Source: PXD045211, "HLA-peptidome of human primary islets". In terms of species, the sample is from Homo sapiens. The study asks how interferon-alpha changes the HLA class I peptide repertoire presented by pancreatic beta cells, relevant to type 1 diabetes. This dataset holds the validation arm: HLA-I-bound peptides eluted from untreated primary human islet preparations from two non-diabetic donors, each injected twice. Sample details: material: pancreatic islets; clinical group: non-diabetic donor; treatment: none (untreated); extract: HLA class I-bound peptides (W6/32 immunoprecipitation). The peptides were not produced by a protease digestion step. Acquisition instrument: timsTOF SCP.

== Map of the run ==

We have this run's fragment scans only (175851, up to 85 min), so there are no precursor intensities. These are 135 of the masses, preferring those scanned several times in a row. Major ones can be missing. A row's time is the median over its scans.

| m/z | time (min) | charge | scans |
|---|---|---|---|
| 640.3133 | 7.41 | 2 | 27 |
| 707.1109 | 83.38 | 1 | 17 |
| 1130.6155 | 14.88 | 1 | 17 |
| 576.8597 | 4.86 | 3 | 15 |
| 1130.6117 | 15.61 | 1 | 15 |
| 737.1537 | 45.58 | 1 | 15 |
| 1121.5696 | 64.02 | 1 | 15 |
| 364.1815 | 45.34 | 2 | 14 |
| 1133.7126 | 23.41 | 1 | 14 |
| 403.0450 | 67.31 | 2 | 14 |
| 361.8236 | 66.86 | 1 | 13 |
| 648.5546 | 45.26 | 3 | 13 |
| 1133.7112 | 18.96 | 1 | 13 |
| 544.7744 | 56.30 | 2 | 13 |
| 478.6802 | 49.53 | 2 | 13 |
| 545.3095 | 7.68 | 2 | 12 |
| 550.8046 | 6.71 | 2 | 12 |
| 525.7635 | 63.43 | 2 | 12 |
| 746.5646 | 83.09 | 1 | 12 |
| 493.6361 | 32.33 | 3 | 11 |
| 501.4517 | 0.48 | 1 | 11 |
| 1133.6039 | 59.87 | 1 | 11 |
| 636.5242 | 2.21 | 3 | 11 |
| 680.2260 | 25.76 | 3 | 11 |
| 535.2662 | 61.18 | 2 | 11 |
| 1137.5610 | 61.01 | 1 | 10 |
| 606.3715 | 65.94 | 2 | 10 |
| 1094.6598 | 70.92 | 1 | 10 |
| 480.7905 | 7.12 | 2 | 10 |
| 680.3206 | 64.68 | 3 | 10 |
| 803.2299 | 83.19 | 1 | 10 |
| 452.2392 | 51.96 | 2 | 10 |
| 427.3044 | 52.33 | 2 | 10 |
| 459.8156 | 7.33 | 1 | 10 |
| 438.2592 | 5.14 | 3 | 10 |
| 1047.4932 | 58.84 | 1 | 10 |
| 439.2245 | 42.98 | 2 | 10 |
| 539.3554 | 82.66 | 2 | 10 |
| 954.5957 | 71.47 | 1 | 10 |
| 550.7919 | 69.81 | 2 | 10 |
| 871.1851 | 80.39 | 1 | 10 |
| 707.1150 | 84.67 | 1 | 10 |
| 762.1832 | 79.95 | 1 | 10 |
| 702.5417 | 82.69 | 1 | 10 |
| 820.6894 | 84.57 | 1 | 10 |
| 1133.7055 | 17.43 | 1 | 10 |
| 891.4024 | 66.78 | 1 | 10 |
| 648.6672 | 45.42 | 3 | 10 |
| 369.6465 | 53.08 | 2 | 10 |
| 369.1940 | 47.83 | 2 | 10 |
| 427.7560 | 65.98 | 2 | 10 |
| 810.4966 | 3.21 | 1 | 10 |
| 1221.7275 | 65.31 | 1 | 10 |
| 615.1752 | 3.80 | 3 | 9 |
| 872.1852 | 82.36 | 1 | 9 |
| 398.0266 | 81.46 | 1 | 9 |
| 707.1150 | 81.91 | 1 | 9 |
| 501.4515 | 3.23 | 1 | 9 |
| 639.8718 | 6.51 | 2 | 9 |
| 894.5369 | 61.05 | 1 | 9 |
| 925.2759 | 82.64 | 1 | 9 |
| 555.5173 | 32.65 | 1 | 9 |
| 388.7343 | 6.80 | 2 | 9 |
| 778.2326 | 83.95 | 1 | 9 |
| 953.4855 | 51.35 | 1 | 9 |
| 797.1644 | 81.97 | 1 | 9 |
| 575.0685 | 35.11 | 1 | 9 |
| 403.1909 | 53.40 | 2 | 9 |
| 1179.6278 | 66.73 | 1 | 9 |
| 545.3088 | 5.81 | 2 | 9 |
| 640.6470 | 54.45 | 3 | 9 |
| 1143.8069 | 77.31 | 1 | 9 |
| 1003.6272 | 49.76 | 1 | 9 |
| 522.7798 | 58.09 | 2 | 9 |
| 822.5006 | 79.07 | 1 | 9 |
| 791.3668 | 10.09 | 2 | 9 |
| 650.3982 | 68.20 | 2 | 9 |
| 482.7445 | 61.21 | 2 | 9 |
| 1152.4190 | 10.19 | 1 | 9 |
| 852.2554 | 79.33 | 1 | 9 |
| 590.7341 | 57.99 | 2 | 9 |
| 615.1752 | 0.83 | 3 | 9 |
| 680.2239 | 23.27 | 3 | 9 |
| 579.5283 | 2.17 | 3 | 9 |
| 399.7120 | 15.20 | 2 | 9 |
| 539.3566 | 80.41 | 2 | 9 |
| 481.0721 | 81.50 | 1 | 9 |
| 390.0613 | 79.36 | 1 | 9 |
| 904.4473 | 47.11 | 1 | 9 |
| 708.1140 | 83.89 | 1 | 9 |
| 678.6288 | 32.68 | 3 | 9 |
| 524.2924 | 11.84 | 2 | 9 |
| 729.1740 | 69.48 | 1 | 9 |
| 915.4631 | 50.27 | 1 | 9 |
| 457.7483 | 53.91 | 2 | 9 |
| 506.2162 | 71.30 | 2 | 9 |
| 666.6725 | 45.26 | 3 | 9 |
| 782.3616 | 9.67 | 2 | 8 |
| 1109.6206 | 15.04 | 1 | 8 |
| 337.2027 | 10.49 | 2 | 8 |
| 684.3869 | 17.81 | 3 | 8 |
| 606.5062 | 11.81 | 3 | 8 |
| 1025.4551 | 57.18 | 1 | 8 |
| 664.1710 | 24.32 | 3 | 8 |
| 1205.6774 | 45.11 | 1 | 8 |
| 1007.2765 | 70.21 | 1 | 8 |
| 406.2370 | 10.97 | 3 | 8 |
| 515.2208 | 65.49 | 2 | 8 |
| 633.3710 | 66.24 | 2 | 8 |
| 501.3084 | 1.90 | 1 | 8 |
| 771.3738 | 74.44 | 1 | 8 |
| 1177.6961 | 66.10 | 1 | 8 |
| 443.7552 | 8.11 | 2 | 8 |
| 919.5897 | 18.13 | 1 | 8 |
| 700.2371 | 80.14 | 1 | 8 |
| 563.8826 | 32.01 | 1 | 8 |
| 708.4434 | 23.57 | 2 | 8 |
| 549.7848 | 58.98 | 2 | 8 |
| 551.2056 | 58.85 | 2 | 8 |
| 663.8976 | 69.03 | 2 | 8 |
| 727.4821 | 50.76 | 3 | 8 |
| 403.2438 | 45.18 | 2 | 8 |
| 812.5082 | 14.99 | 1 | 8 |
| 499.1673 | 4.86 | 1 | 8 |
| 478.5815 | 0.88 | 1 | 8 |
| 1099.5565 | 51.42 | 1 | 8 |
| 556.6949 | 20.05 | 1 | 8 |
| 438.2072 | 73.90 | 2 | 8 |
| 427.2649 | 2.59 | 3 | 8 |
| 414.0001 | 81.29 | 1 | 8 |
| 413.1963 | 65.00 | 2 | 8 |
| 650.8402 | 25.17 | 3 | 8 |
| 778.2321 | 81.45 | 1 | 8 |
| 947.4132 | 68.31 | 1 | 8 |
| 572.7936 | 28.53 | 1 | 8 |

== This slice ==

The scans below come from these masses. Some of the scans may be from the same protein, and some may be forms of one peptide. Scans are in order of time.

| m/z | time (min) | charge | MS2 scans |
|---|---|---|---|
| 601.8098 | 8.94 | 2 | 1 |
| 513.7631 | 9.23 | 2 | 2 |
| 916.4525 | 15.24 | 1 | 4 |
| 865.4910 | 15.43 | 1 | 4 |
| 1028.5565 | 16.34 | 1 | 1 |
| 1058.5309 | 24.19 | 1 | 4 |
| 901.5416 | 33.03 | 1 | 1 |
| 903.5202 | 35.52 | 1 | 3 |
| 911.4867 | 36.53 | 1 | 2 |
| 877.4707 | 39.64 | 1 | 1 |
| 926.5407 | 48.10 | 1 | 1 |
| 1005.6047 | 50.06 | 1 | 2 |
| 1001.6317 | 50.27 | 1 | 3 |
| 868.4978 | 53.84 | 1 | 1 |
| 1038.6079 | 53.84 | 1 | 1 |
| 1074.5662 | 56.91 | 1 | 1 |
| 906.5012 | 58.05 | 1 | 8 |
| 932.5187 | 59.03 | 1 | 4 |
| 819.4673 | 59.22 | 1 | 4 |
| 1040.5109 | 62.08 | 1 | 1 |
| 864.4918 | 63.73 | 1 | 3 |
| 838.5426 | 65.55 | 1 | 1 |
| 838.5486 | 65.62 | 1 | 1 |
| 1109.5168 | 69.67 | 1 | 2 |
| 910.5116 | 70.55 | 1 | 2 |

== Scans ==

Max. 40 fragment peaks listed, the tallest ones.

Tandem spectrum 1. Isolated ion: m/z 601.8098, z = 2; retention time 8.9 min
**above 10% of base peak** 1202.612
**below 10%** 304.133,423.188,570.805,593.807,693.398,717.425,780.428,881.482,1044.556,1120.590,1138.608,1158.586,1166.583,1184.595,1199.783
Sequences that fit:
#1 GTYTSSM(ox)ALKK | 0.90
From: Electrogenic sodium bicarbonate cotransporter 1 (SLC4A4, Q9Y6R1)
Peak labels:
1202.612  parent
1044.556  y9
881.482  y8
780.428  y7
693.398  y6
423.188  b4
304.133  b3-H2O

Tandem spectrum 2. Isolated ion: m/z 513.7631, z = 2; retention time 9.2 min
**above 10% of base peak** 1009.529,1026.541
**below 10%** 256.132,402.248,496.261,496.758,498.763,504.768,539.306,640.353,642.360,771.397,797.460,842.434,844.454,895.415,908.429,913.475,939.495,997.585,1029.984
Sequences that fit:
#1 SPAMTHRNL | 0.99
From: Electrogenic sodium bicarbonate cotransporter 1 (SLC4A4, Q9Y6R1)
Peak labels:
939.495  y8
842.434  y7
640.353  y5
771.397  y6
504.768  parent-H2O++
539.306  y4
895.415  b8
256.132  b3
402.248  y3

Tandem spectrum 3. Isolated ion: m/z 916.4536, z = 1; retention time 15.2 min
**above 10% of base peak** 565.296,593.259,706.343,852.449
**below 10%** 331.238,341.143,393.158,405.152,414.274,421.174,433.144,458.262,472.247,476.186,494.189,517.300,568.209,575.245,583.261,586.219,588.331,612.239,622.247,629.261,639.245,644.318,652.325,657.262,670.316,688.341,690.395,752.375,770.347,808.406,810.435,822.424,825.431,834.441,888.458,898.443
Sequences that fit:
#1 YTSSM(ox)ALK | 0.99
From: Electrogenic sodium bicarbonate cotransporter 1 (SLC4A4, Q9Y6R1)
Peak labels:
852.449  parent-CH4SO
706.343  b7-CH4SO
593.259  b6-CH4SO
565.296  y5
898.443  parent-H2O
652.325  y6
414.274  y4-CH4SO
588.331  y6-CH4SO
331.238  y3
568.209  b5-H2O
629.261  a6
639.245  b6-H2O
657.262  b6
586.219  b5
770.347  b7
421.174  b4-H2O

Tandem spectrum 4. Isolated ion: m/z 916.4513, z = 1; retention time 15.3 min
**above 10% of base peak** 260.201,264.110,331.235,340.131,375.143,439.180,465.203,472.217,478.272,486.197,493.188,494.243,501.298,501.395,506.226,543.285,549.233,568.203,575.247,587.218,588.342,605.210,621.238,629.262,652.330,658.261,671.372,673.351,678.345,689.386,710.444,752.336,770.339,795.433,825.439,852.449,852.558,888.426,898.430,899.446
Same precursor as scan 3 and at about the same time. Recurring here: that scan's b7, y3 and y6.
Sequences that fit:
#1 YTSSM(ox)ALK | 0.99
From: Electrogenic sodium bicarbonate cotransporter 1 (SLC4A4, Q9Y6R1)
Peak labels:
852.449  parent-CH4SO
752.336  b7-H2O
652.330  y6
588.342  y6-CH4SO
439.180  b4
899.446  parent-NH3
568.203  b5-H2O
770.339  b7
331.235  y3
478.272  y4
501.298  y5-CH4SO
689.386  y7-CH4SO
898.430  parent-H2O
260.201  y2

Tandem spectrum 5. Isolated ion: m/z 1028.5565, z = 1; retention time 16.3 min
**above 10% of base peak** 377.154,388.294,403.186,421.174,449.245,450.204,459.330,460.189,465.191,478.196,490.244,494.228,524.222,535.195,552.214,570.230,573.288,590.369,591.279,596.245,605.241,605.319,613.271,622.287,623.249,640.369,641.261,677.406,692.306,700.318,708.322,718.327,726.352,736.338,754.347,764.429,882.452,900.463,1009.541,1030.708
Relative to scan 3, the neutral mass is about 112.10 Da heavier. Moved by the same mass: that scan's b7 to 882.452 (b8 here), y5 to 677.406 (y6 here), y6 to 764.429 (y7 here).
Sequences that fit:
#1 YTSSMALKK | 0.99
From: Electrogenic sodium bicarbonate cotransporter 1 (SLC4A4, Q9Y6R1)
Peak labels:
641.261  b6
459.330  y4
623.249  b6-H2O
613.271  a6
552.214  b5-H2O
377.154  internal-SSMA
590.369  y5
736.338  b7-H2O
764.429  y7
726.352  a7
754.347  b7
421.174  b4-H2O
677.406  y6
570.230  b5
882.452  b8
388.294  y3

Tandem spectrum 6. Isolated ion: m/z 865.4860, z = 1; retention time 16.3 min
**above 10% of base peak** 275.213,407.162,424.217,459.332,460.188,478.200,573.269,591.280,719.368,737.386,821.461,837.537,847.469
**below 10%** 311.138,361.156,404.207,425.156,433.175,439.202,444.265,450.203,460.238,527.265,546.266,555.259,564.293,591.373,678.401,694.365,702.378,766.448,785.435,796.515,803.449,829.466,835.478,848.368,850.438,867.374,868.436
Sequences that fit:
#1 QYDALKK | 0.70
#2 TSSMALKK | 0.15
More than one sequence is compatible with the scan.
Peak labels, taking the likeliest candidate:
591.280  b5
847.469  parent-H2O
478.200  b4
459.332  y4
719.368  b6
573.269  b5-H2O
407.162  b3
460.188  b4-H2O
275.213  y2
450.203  a4

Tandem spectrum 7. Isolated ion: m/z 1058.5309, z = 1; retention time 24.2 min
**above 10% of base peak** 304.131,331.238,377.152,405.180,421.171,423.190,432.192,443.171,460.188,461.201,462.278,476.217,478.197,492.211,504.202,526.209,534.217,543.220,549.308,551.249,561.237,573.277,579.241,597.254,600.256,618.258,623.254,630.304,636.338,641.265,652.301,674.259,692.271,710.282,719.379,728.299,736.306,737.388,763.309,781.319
Compared with scan 1, the neutral mass is about 144.08 Da lighter. Recurring here: that scan's b4. Shifted by that mass: that scan's y6 to 549.308 (y5 here), y7 to 636.338 (y6 here), y8 to 737.388 (y7 here).
Sequences that fit:
#1 GTYTSSMALK | 0.99
From: Electrogenic sodium bicarbonate cotransporter 1 (SLC4A4, Q9Y6R1)
Peak labels:
549.308  y5
636.338  y6
579.241  b6-H2O
462.278  y4
710.282  b7-H2O
781.319  b8-H2O
331.238  y3
423.190  b4
728.299  b7
597.254  b6
492.211  b5-H2O
737.388  y7
377.152  internal-SSMA
719.379  y7-H2O

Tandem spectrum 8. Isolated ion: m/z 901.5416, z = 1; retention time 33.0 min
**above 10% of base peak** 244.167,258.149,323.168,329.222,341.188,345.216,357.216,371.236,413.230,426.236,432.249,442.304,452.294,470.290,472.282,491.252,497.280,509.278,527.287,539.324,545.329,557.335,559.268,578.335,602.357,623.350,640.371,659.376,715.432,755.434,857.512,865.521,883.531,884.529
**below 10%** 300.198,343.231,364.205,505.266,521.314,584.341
Sequences that fit:
#1 SVLGISTPK | 0.99
From: Protein FAM177A1 (FAM177A1, Q8N128)
Peak labels:
357.216  b4
432.249  y4
715.432  y7
602.357  y6
545.329  y5
345.216  y3
539.324  b6-H2O
884.529  parent-NH3
244.167  y2
640.371  b7-H2O
557.335  b6
258.149  internal-GIS
452.294  b5-H2O
329.222  a4
883.531  parent-H2O
755.434  b8
371.236  internal-LGIS
584.341  y6-H2O
300.198  b3

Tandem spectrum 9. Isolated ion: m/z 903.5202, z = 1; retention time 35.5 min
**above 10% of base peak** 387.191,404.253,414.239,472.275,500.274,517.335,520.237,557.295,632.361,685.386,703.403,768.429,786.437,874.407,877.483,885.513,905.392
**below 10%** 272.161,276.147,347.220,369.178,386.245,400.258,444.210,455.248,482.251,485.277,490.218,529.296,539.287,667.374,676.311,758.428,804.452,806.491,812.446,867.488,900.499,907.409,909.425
Sequences that fit:
#1 SLADIGKTV | 0.99
From: Electrogenic sodium bicarbonate cotransporter 1 (SLC4A4, Q9Y6R1)
Peak labels:
786.437  b8
387.191  b4
685.386  b7
500.274  b5
404.253  y4
885.513  parent-H2O
517.335  y5
557.295  b6
472.275  a5
632.361  y6
768.429  b8-H2O
703.403  y7
414.239  internal-DIGK
400.258  internal-IGKT
369.178  b4-H2O
539.287  b6-H2O
529.296  a6
667.374  b7-H2O
386.245  y4-H2O
272.161  b3

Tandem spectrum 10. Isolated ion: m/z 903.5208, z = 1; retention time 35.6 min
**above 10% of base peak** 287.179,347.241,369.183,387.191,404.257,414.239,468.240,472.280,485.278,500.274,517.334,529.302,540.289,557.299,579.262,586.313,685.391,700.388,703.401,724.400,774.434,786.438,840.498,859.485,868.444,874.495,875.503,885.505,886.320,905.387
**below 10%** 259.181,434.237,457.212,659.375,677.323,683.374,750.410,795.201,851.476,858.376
Same precursor as scan 9 and at about the same time. Recurring here: scan 9's b4, b5, b6, b7, b8, y4, y5 and y7.
Sequences that fit:
#1 SLADIGKTV | 0.98
From: Electrogenic sodium bicarbonate cotransporter 1 (SLC4A4, Q9Y6R1)
Peak labels:
786.438  b8
404.257  y4
685.391  b7
500.274  b5
472.280  a5
387.191  b4
557.299  b6
517.334  y5
885.505  parent-H2O
529.302  a6
347.241  y3
369.183  b4-H2O
703.401  y7
414.239  internal-DIGK

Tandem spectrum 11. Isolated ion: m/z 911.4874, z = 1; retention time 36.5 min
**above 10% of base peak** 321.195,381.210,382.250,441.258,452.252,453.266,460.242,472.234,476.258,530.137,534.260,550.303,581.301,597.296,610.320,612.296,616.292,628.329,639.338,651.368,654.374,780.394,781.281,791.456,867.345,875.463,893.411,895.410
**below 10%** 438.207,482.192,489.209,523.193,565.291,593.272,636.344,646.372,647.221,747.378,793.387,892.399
Sequences that fit:
#1 SPVPAPSSGL | 0.90
From: NHS-like protein 3 (NHSL3, Q9P206)
Peak labels:
628.329  y7
460.242  y5
452.252  b5
780.394  b9
381.210  b4
610.320  y7-H2O
636.344  b7

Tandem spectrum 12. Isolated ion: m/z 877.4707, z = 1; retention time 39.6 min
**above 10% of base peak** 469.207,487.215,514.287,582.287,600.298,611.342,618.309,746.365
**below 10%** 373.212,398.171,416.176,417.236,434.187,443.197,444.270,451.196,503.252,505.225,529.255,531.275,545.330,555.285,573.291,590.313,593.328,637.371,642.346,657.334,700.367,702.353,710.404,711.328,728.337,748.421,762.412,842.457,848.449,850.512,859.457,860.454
Sequences that fit:
#1 SSSATALQI | 0.95
From: NHS-like protein 3 (NHSL3, Q9P206)
Peak labels:
618.309  b7
600.298  b7-H2O
487.215  b6-H2O
746.365  b8
434.187  b5
505.225  b6
545.330  y5
590.313  a7
859.457  parent-H2O
416.176  b5-H2O

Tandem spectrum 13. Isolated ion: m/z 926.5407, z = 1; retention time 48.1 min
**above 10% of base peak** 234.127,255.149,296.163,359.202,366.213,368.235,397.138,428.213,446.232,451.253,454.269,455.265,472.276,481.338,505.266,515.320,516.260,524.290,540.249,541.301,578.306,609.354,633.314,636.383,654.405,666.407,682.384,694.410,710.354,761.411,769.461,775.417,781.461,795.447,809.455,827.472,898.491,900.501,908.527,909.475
Sequences that fit:
#1 KLETSLHV | 0.45
#2 ASSLLSLHV | 0.45
More than one sequence is compatible with the scan.
Peak labels, taking the likeliest candidate:
809.455  b7
455.265  y4
368.235  y3
908.527  parent-H2O
541.301  b5-H2O
255.149  y2
654.405  b6-H2O
472.276  b4
909.475  parent-NH3
454.269  b4-H2O
781.461  a7

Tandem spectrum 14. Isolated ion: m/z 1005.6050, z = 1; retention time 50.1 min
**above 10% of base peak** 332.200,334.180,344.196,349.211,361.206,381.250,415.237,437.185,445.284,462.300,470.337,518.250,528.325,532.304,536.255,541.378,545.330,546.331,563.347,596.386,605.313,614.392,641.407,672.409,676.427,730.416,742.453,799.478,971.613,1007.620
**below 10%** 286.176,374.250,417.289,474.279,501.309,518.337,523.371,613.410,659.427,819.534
Sequences that fit:
#1 SVFMAPILK | 0.90
From: Electrogenic sodium bicarbonate cotransporter 1 (SLC4A4, Q9Y6R1)
Peak labels:
470.337  y4
541.378  y5
334.180  b3
672.409  y6
536.255  b5
518.250  b5-H2O

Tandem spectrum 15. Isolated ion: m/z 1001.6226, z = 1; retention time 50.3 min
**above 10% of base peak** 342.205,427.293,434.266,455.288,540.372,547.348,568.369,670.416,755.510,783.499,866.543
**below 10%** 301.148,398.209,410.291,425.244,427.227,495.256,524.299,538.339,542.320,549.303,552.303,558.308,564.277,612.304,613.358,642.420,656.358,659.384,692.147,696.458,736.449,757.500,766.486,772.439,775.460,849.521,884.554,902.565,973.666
Sequences that fit:
#1 LLDIIKSTV | 0.99
From: Polyphosphoinositide phosphatase (FIG4, Q92562)
Peak labels:
342.205  b3
455.288  b4
434.266  y4
783.499  b7
427.293  a4
568.369  b5
547.348  y5
866.543  b8-H2O
755.510  a7
540.372  a5
884.554  b8
696.458  b6
642.420  y6-H2O
775.460  y7
766.486  b7-NH3

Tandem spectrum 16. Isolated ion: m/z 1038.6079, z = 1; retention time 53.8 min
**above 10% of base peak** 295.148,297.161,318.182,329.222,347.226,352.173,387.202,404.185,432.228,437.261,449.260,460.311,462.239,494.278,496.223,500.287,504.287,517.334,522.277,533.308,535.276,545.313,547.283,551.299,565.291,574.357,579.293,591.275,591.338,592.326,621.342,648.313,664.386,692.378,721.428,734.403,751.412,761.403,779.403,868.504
Sequences that fit:
#1 AVFFGGLSIK | 0.99
From: Spliceosome RNA helicase DDX39B (DDX39B, Q13838)
Peak labels:
574.357  y6
579.293  b6
721.428  y7
347.226  y3
517.334  y5
664.386  a7
868.504  y8
460.311  y4
692.378  b7
522.277  b5
318.182  b3
494.278  a5
779.403  b8
551.299  a6
329.222  y3-H2O
751.412  a8
761.403  b8-H2O
295.148  internal-FF

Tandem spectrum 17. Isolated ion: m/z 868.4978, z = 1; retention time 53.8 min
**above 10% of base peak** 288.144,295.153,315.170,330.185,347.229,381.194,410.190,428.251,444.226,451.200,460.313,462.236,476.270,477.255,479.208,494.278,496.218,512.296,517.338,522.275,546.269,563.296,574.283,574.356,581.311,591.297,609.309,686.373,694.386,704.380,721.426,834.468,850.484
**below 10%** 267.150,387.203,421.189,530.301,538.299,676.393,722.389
Compared with scan 16, this peptide measures about 170.11 Da lighter. Recurring here: scan 16's y3, y4, y5, y6 and y7. Moved by the same mass: scan 16's b7 to 522.275 (b5 here).
Sequences that fit:
#1 FFGGLSIK | 0.98
From: Spliceosome RNA helicase DDX39B (DDX39B, Q13838) (or a close relative)
Peak labels:
591.297  b6-H2O
347.229  y3
574.356  y6
721.426  y7
494.278  a5
581.311  a6
517.338  y5
704.380  b7-H2O
609.309  b6
850.484  parent-H2O
460.313  y4
315.170  internal-GGLS
522.275  b5
694.386  a7
722.389  b7
267.150  a2

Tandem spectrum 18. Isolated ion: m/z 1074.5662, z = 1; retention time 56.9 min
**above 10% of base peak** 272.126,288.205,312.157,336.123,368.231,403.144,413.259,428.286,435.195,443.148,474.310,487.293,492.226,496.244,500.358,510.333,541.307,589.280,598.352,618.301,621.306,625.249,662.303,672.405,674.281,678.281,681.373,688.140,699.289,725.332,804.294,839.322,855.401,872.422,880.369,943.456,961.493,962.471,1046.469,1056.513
Sequences that fit:
#1 ILWQGTEDL | 0.99
From: Retinal rod rhodopsin-sensitive cGMP 3',5'-cyclic phosphodiesterase subunit delta (PDE6D, O43924)
Peak labels:
943.456  b8
681.373  b6-H2O
413.259  b3
541.307  b4
1056.513  parent-H2O
598.352  b5
662.303  y6
961.493  y8
403.144  internal-GTED

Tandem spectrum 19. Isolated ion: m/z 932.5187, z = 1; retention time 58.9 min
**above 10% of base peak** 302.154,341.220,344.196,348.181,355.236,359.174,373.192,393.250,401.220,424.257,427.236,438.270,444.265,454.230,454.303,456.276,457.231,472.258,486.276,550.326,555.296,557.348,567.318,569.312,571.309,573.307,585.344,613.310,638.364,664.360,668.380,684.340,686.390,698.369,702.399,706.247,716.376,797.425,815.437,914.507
Sequences that fit:
#1 VMLGALTEV | 0.99
From: Electrogenic sodium bicarbonate cotransporter 1 (SLC4A4, Q9Y6R1)
Peak labels:
472.258  b5
444.265  a5
585.344  b6
373.192  internal-MLGA
686.390  b7
702.399  y7
557.348  a6
668.380  b7-H2O
571.309  y6-H2O
815.437  b8
344.196  b3
797.425  b8-H2O
355.236  internal-LGAL
401.220  b4
914.507  parent-H2O
567.318  b6-H2O
348.181  y3
302.154  internal-MLG

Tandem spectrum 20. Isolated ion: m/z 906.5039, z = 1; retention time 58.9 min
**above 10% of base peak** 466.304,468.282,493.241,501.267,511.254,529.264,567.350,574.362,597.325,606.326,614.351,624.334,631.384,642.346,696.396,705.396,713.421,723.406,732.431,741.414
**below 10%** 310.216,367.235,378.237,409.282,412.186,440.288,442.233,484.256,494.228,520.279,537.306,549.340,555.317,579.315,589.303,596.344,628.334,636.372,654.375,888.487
Sequences that fit:
#1 SSTGPVLVF | 0.99
From: Electrogenic sodium bicarbonate cotransporter 1 (SLC4A4, Q9Y6R1) (or a close relative)
Peak labels:
741.414  b8
642.346  b7
624.334  b7-H2O
529.264  b6
723.406  b8-H2O
614.351  a7
511.254  b6-H2O
574.362  y5
713.421  a8
732.431  y7
501.267  a6
631.384  y6
367.235  internal-GPVL
412.186  b5-H2O
310.216  internal-PVL
888.487  parent-H2O
378.237  y3
409.282  internal-PVLV

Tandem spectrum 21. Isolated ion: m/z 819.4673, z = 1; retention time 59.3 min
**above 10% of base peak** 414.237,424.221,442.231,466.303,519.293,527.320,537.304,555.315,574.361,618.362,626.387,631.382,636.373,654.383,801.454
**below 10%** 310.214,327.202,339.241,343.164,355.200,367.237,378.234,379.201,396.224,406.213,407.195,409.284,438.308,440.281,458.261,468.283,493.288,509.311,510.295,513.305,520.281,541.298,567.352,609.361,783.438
Compared with scan 20, the neutral mass is about 87.04 Da lighter. Shared peaks include that scan's y5 and y6. Shifted by that mass: scan 20's b6 to 442.231 (b5 here), b7 to 555.315 (b6 here), b8 to 654.383 (b7 here).
Sequences that fit:
#1 STGPVLVF | 0.99
From: Electrogenic sodium bicarbonate cotransporter 1 (SLC4A4, Q9Y6R1) (or a close relative)
Peak labels:
654.383  b7
555.315  b6
537.304  b6-H2O
636.373  b7-H2O
527.320  a6
442.231  b5
631.382  y6
626.387  a7
574.361  y5
424.221  b5-H2O
801.454  parent-H2O
414.237  a5
367.237  internal-GPVL
409.284  internal-PVLV
310.214  internal-PVL
355.200  internal-TGPV
343.164  b4

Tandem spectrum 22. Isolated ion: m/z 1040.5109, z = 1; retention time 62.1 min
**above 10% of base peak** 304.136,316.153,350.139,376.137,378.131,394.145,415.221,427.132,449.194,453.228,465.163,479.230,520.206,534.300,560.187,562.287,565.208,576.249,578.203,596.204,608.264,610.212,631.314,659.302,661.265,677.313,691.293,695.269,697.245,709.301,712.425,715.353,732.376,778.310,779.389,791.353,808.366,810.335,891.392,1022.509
Sequences that fit:
#1 VISDFDMTL | 0.85
#2 DTVVDFMTL | 0.15
More than one sequence is compatible with the scan.
From: 7-methylguanosine phosphate-specific 5'-nucleotidase (NT5C3B, Q969T7)
Peak labels, taking the likeliest candidate:
465.163  internal-SDFD
677.313  b6
378.131  internal-DFD
659.302  b6-H2O
415.221  b4
316.153  internal-ISD
810.335  y7-H2O
479.230  y4
394.145  internal-FDM
534.300  a5
1022.509  parent-H2O
562.287  b5
891.392  b8-H2O
350.139  internal-SDF
808.366  b7
608.264  y5-H2O

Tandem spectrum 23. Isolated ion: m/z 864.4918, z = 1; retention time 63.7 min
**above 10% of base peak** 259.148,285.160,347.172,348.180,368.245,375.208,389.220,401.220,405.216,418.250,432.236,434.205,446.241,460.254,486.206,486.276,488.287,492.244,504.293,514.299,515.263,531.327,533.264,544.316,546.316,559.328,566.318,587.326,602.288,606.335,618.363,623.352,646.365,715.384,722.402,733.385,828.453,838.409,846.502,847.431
Sequences that fit:
#1 AAVGFLSSL | 0.99
From: Protein BTG2 (BTG2, P78543)
Peak labels:
446.241  b5
559.328  b6
418.250  a5
531.327  a6
715.384  b8-H2O
566.318  y5
722.402  y7
646.365  b7
847.431  parent-NH3
846.502  parent-H2O
405.216  internal-GFLS
623.352  y6
733.385  b8
618.363  a7
375.208  internal-AVGF

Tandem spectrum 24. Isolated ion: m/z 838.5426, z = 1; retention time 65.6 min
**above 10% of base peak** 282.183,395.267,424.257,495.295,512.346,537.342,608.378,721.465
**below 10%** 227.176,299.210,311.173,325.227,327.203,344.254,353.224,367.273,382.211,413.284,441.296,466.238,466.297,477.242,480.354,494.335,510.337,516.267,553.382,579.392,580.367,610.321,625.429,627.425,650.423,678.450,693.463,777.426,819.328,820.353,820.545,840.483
Sequences that fit:
#1 AAAIPALLV | 0.99
From: Electrogenic sodium bicarbonate cotransporter 1 (SLC4A4, Q9Y6R1)
Peak labels:
512.346  y5
608.378  b7
495.295  b6
395.267  internal-IPAL
282.183  internal-AIP
721.465  b8
424.257  b5
327.203  b4
299.210  a4
625.429  y6
353.224  internal-AAIP
344.254  y3
693.463  a8
227.176  internal-LL

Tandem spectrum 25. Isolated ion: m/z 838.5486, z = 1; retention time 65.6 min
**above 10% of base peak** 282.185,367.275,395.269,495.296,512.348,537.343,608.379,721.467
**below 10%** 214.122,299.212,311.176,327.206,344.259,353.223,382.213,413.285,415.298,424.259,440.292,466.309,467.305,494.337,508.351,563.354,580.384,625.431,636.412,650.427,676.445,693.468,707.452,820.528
Same precursor as scan 24 and at about the same time. Shared peaks include scan 24's b4, b5, b6, b7, b8, y3, y5 and y6.
Sequences that fit:
#1 AAAIPALLV | 0.99
From: Electrogenic sodium bicarbonate cotransporter 1 (SLC4A4, Q9Y6R1)
Peak labels:
512.348  y5
608.379  b7
495.296  b6
395.269  internal-IPAL
282.185  internal-AIP
721.467  b8
327.206  b4
424.259  b5
299.212  a4
580.384  a7
625.431  y6
353.223  internal-AAIP
214.122  b3
467.305  a6
344.259  y3
693.468  a8
820.528  parent-H2O
415.298  y4

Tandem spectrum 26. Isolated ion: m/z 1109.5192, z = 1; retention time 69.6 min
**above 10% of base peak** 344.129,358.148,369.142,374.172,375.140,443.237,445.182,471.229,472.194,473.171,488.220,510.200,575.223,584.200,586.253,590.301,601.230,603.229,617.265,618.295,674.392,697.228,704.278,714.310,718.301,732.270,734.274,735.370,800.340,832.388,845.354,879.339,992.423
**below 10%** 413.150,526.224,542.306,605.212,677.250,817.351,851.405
Sequences that fit:
#1 MQDPMEIFV | 0.95
From: Spliceosome RNA helicase DDX39B (DDX39B, Q13838)
Peak labels:
473.171  internal-DPME
845.354  b7
471.229  internal-PMEI
732.270  b6
358.148  internal-PME
375.140  b3
735.370  y6
618.295  internal-PMEIF
603.229  b5
704.278  a6
344.129  internal-DPM
992.423  b8
374.172  internal-MEI
832.388  y7-H2O
472.194  b4
817.351  a7

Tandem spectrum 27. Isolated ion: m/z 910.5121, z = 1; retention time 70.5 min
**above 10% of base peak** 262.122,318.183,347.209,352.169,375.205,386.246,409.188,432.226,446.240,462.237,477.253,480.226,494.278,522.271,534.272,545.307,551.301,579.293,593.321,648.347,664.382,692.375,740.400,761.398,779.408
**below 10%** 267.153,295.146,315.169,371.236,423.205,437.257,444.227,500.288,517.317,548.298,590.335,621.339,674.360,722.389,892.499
Relative to scan 16, this peptide measures about 128.10 Da lighter. Recurring here: that scan's b3, b5, b6, b7 and b8. Shifted by that mass: that scan's y7 to 593.321 (y6 here), y8 to 740.400 (y7 here).
Sequences that fit:
#1 AVFFGGLSI | 0.99
From: Spliceosome RNA helicase DDX39B (DDX39B, Q13838)
Peak labels:
593.321  y6
579.293  b6
664.382  a7
740.400  y7
692.375  b7
494.278  a5
318.183  b3
522.271  b5
551.301  a6
409.188  internal-FFGG
779.408  b8
375.205  internal-FGGL
352.169  internal-FFG
761.398  b8-H2O
262.122  internal-FGG
892.499  parent-H2O
722.389  y7-H2O
267.153  internal-FF-CO
295.146  internal-FF
674.360  b7-H2O
315.169  internal-GGLS

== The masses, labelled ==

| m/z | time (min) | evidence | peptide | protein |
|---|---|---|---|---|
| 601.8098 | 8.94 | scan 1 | GTYTSSM(ox)ALKK | SLC4A4 |
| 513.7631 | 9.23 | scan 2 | SPAMTHRNL | SLC4A4 |
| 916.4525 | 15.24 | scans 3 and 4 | YTSSM(ox)ALK | SLC4A4 |
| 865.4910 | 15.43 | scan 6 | QYDALKK (uncertain) | - |
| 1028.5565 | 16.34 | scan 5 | YTSSMALKK | SLC4A4 |
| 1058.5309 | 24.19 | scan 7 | GTYTSSMALK | SLC4A4 |
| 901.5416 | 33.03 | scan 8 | SVLGISTPK | FAM177A1 |
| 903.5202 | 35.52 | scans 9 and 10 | SLADIGKTV | SLC4A4 |
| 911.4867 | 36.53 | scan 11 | SPVPAPSSGL | NHSL3 |
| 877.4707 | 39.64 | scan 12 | SSSATALQI | NHSL3 |
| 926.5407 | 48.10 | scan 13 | KLETSLHV (only a guess) | - |
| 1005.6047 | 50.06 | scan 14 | SVFMAPILK | SLC4A4 |
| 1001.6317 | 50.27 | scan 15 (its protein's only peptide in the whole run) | LLDIIKSTV | FIG4 (rests on one peptide) |
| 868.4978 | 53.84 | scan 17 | FFGGLSIK | DDX39B (or a close relative) |
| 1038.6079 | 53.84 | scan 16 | AVFFGGLSIK | DDX39B |
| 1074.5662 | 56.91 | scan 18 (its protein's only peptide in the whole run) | ILWQGTEDL | PDE6D (rests on one peptide) |
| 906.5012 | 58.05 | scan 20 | SSTGPVLVF | SLC4A4 (or a close relative) |
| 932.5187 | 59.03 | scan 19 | VMLGALTEV | SLC4A4 |
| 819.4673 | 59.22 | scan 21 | STGPVLVF | SLC4A4 (or a close relative) |
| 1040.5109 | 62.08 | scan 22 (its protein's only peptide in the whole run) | VISDFDMTL | NT5C3B (rests on one peptide) |
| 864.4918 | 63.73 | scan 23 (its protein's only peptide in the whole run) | AAVGFLSSL | BTG2 (rests on one peptide) |
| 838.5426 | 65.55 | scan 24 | AAAIPALLV | SLC4A4 |
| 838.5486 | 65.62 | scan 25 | AAAIPALLV | SLC4A4 |
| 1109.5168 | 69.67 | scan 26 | MQDPMEIFV | DDX39B |
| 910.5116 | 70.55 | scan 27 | AVFFGGLSI | DDX39B |

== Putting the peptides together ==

- Scans 1, 2, 3, 4, 5, 7, 9, 10, 14, 19, 20, 21, 24 and 25: 11 peptides of Electrogenic sodium bicarbonate cotransporter 1 (SLC4A4, Q9Y6R1). These scans cover residues 223-231, 245-253, 309-317, 527-535, 702-712, 783-791 and 890-898 of its 1079 residues. 2 of the peptides could also come from a close relative.
- Scans 11 and 12: 2 peptides of NHS-like protein 3 (NHSL3, Q9P206). These scans cover residues 760-768 and 862-871 of its 1035 residues.
- Scans 16, 17, 26 and 27: 4 peptides of Spliceosome RNA helicase DDX39B (DDX39B, Q13838). These scans cover residues 146-155 and 243-251 of its 428 residues. 1 of the peptides could also come from a close relative.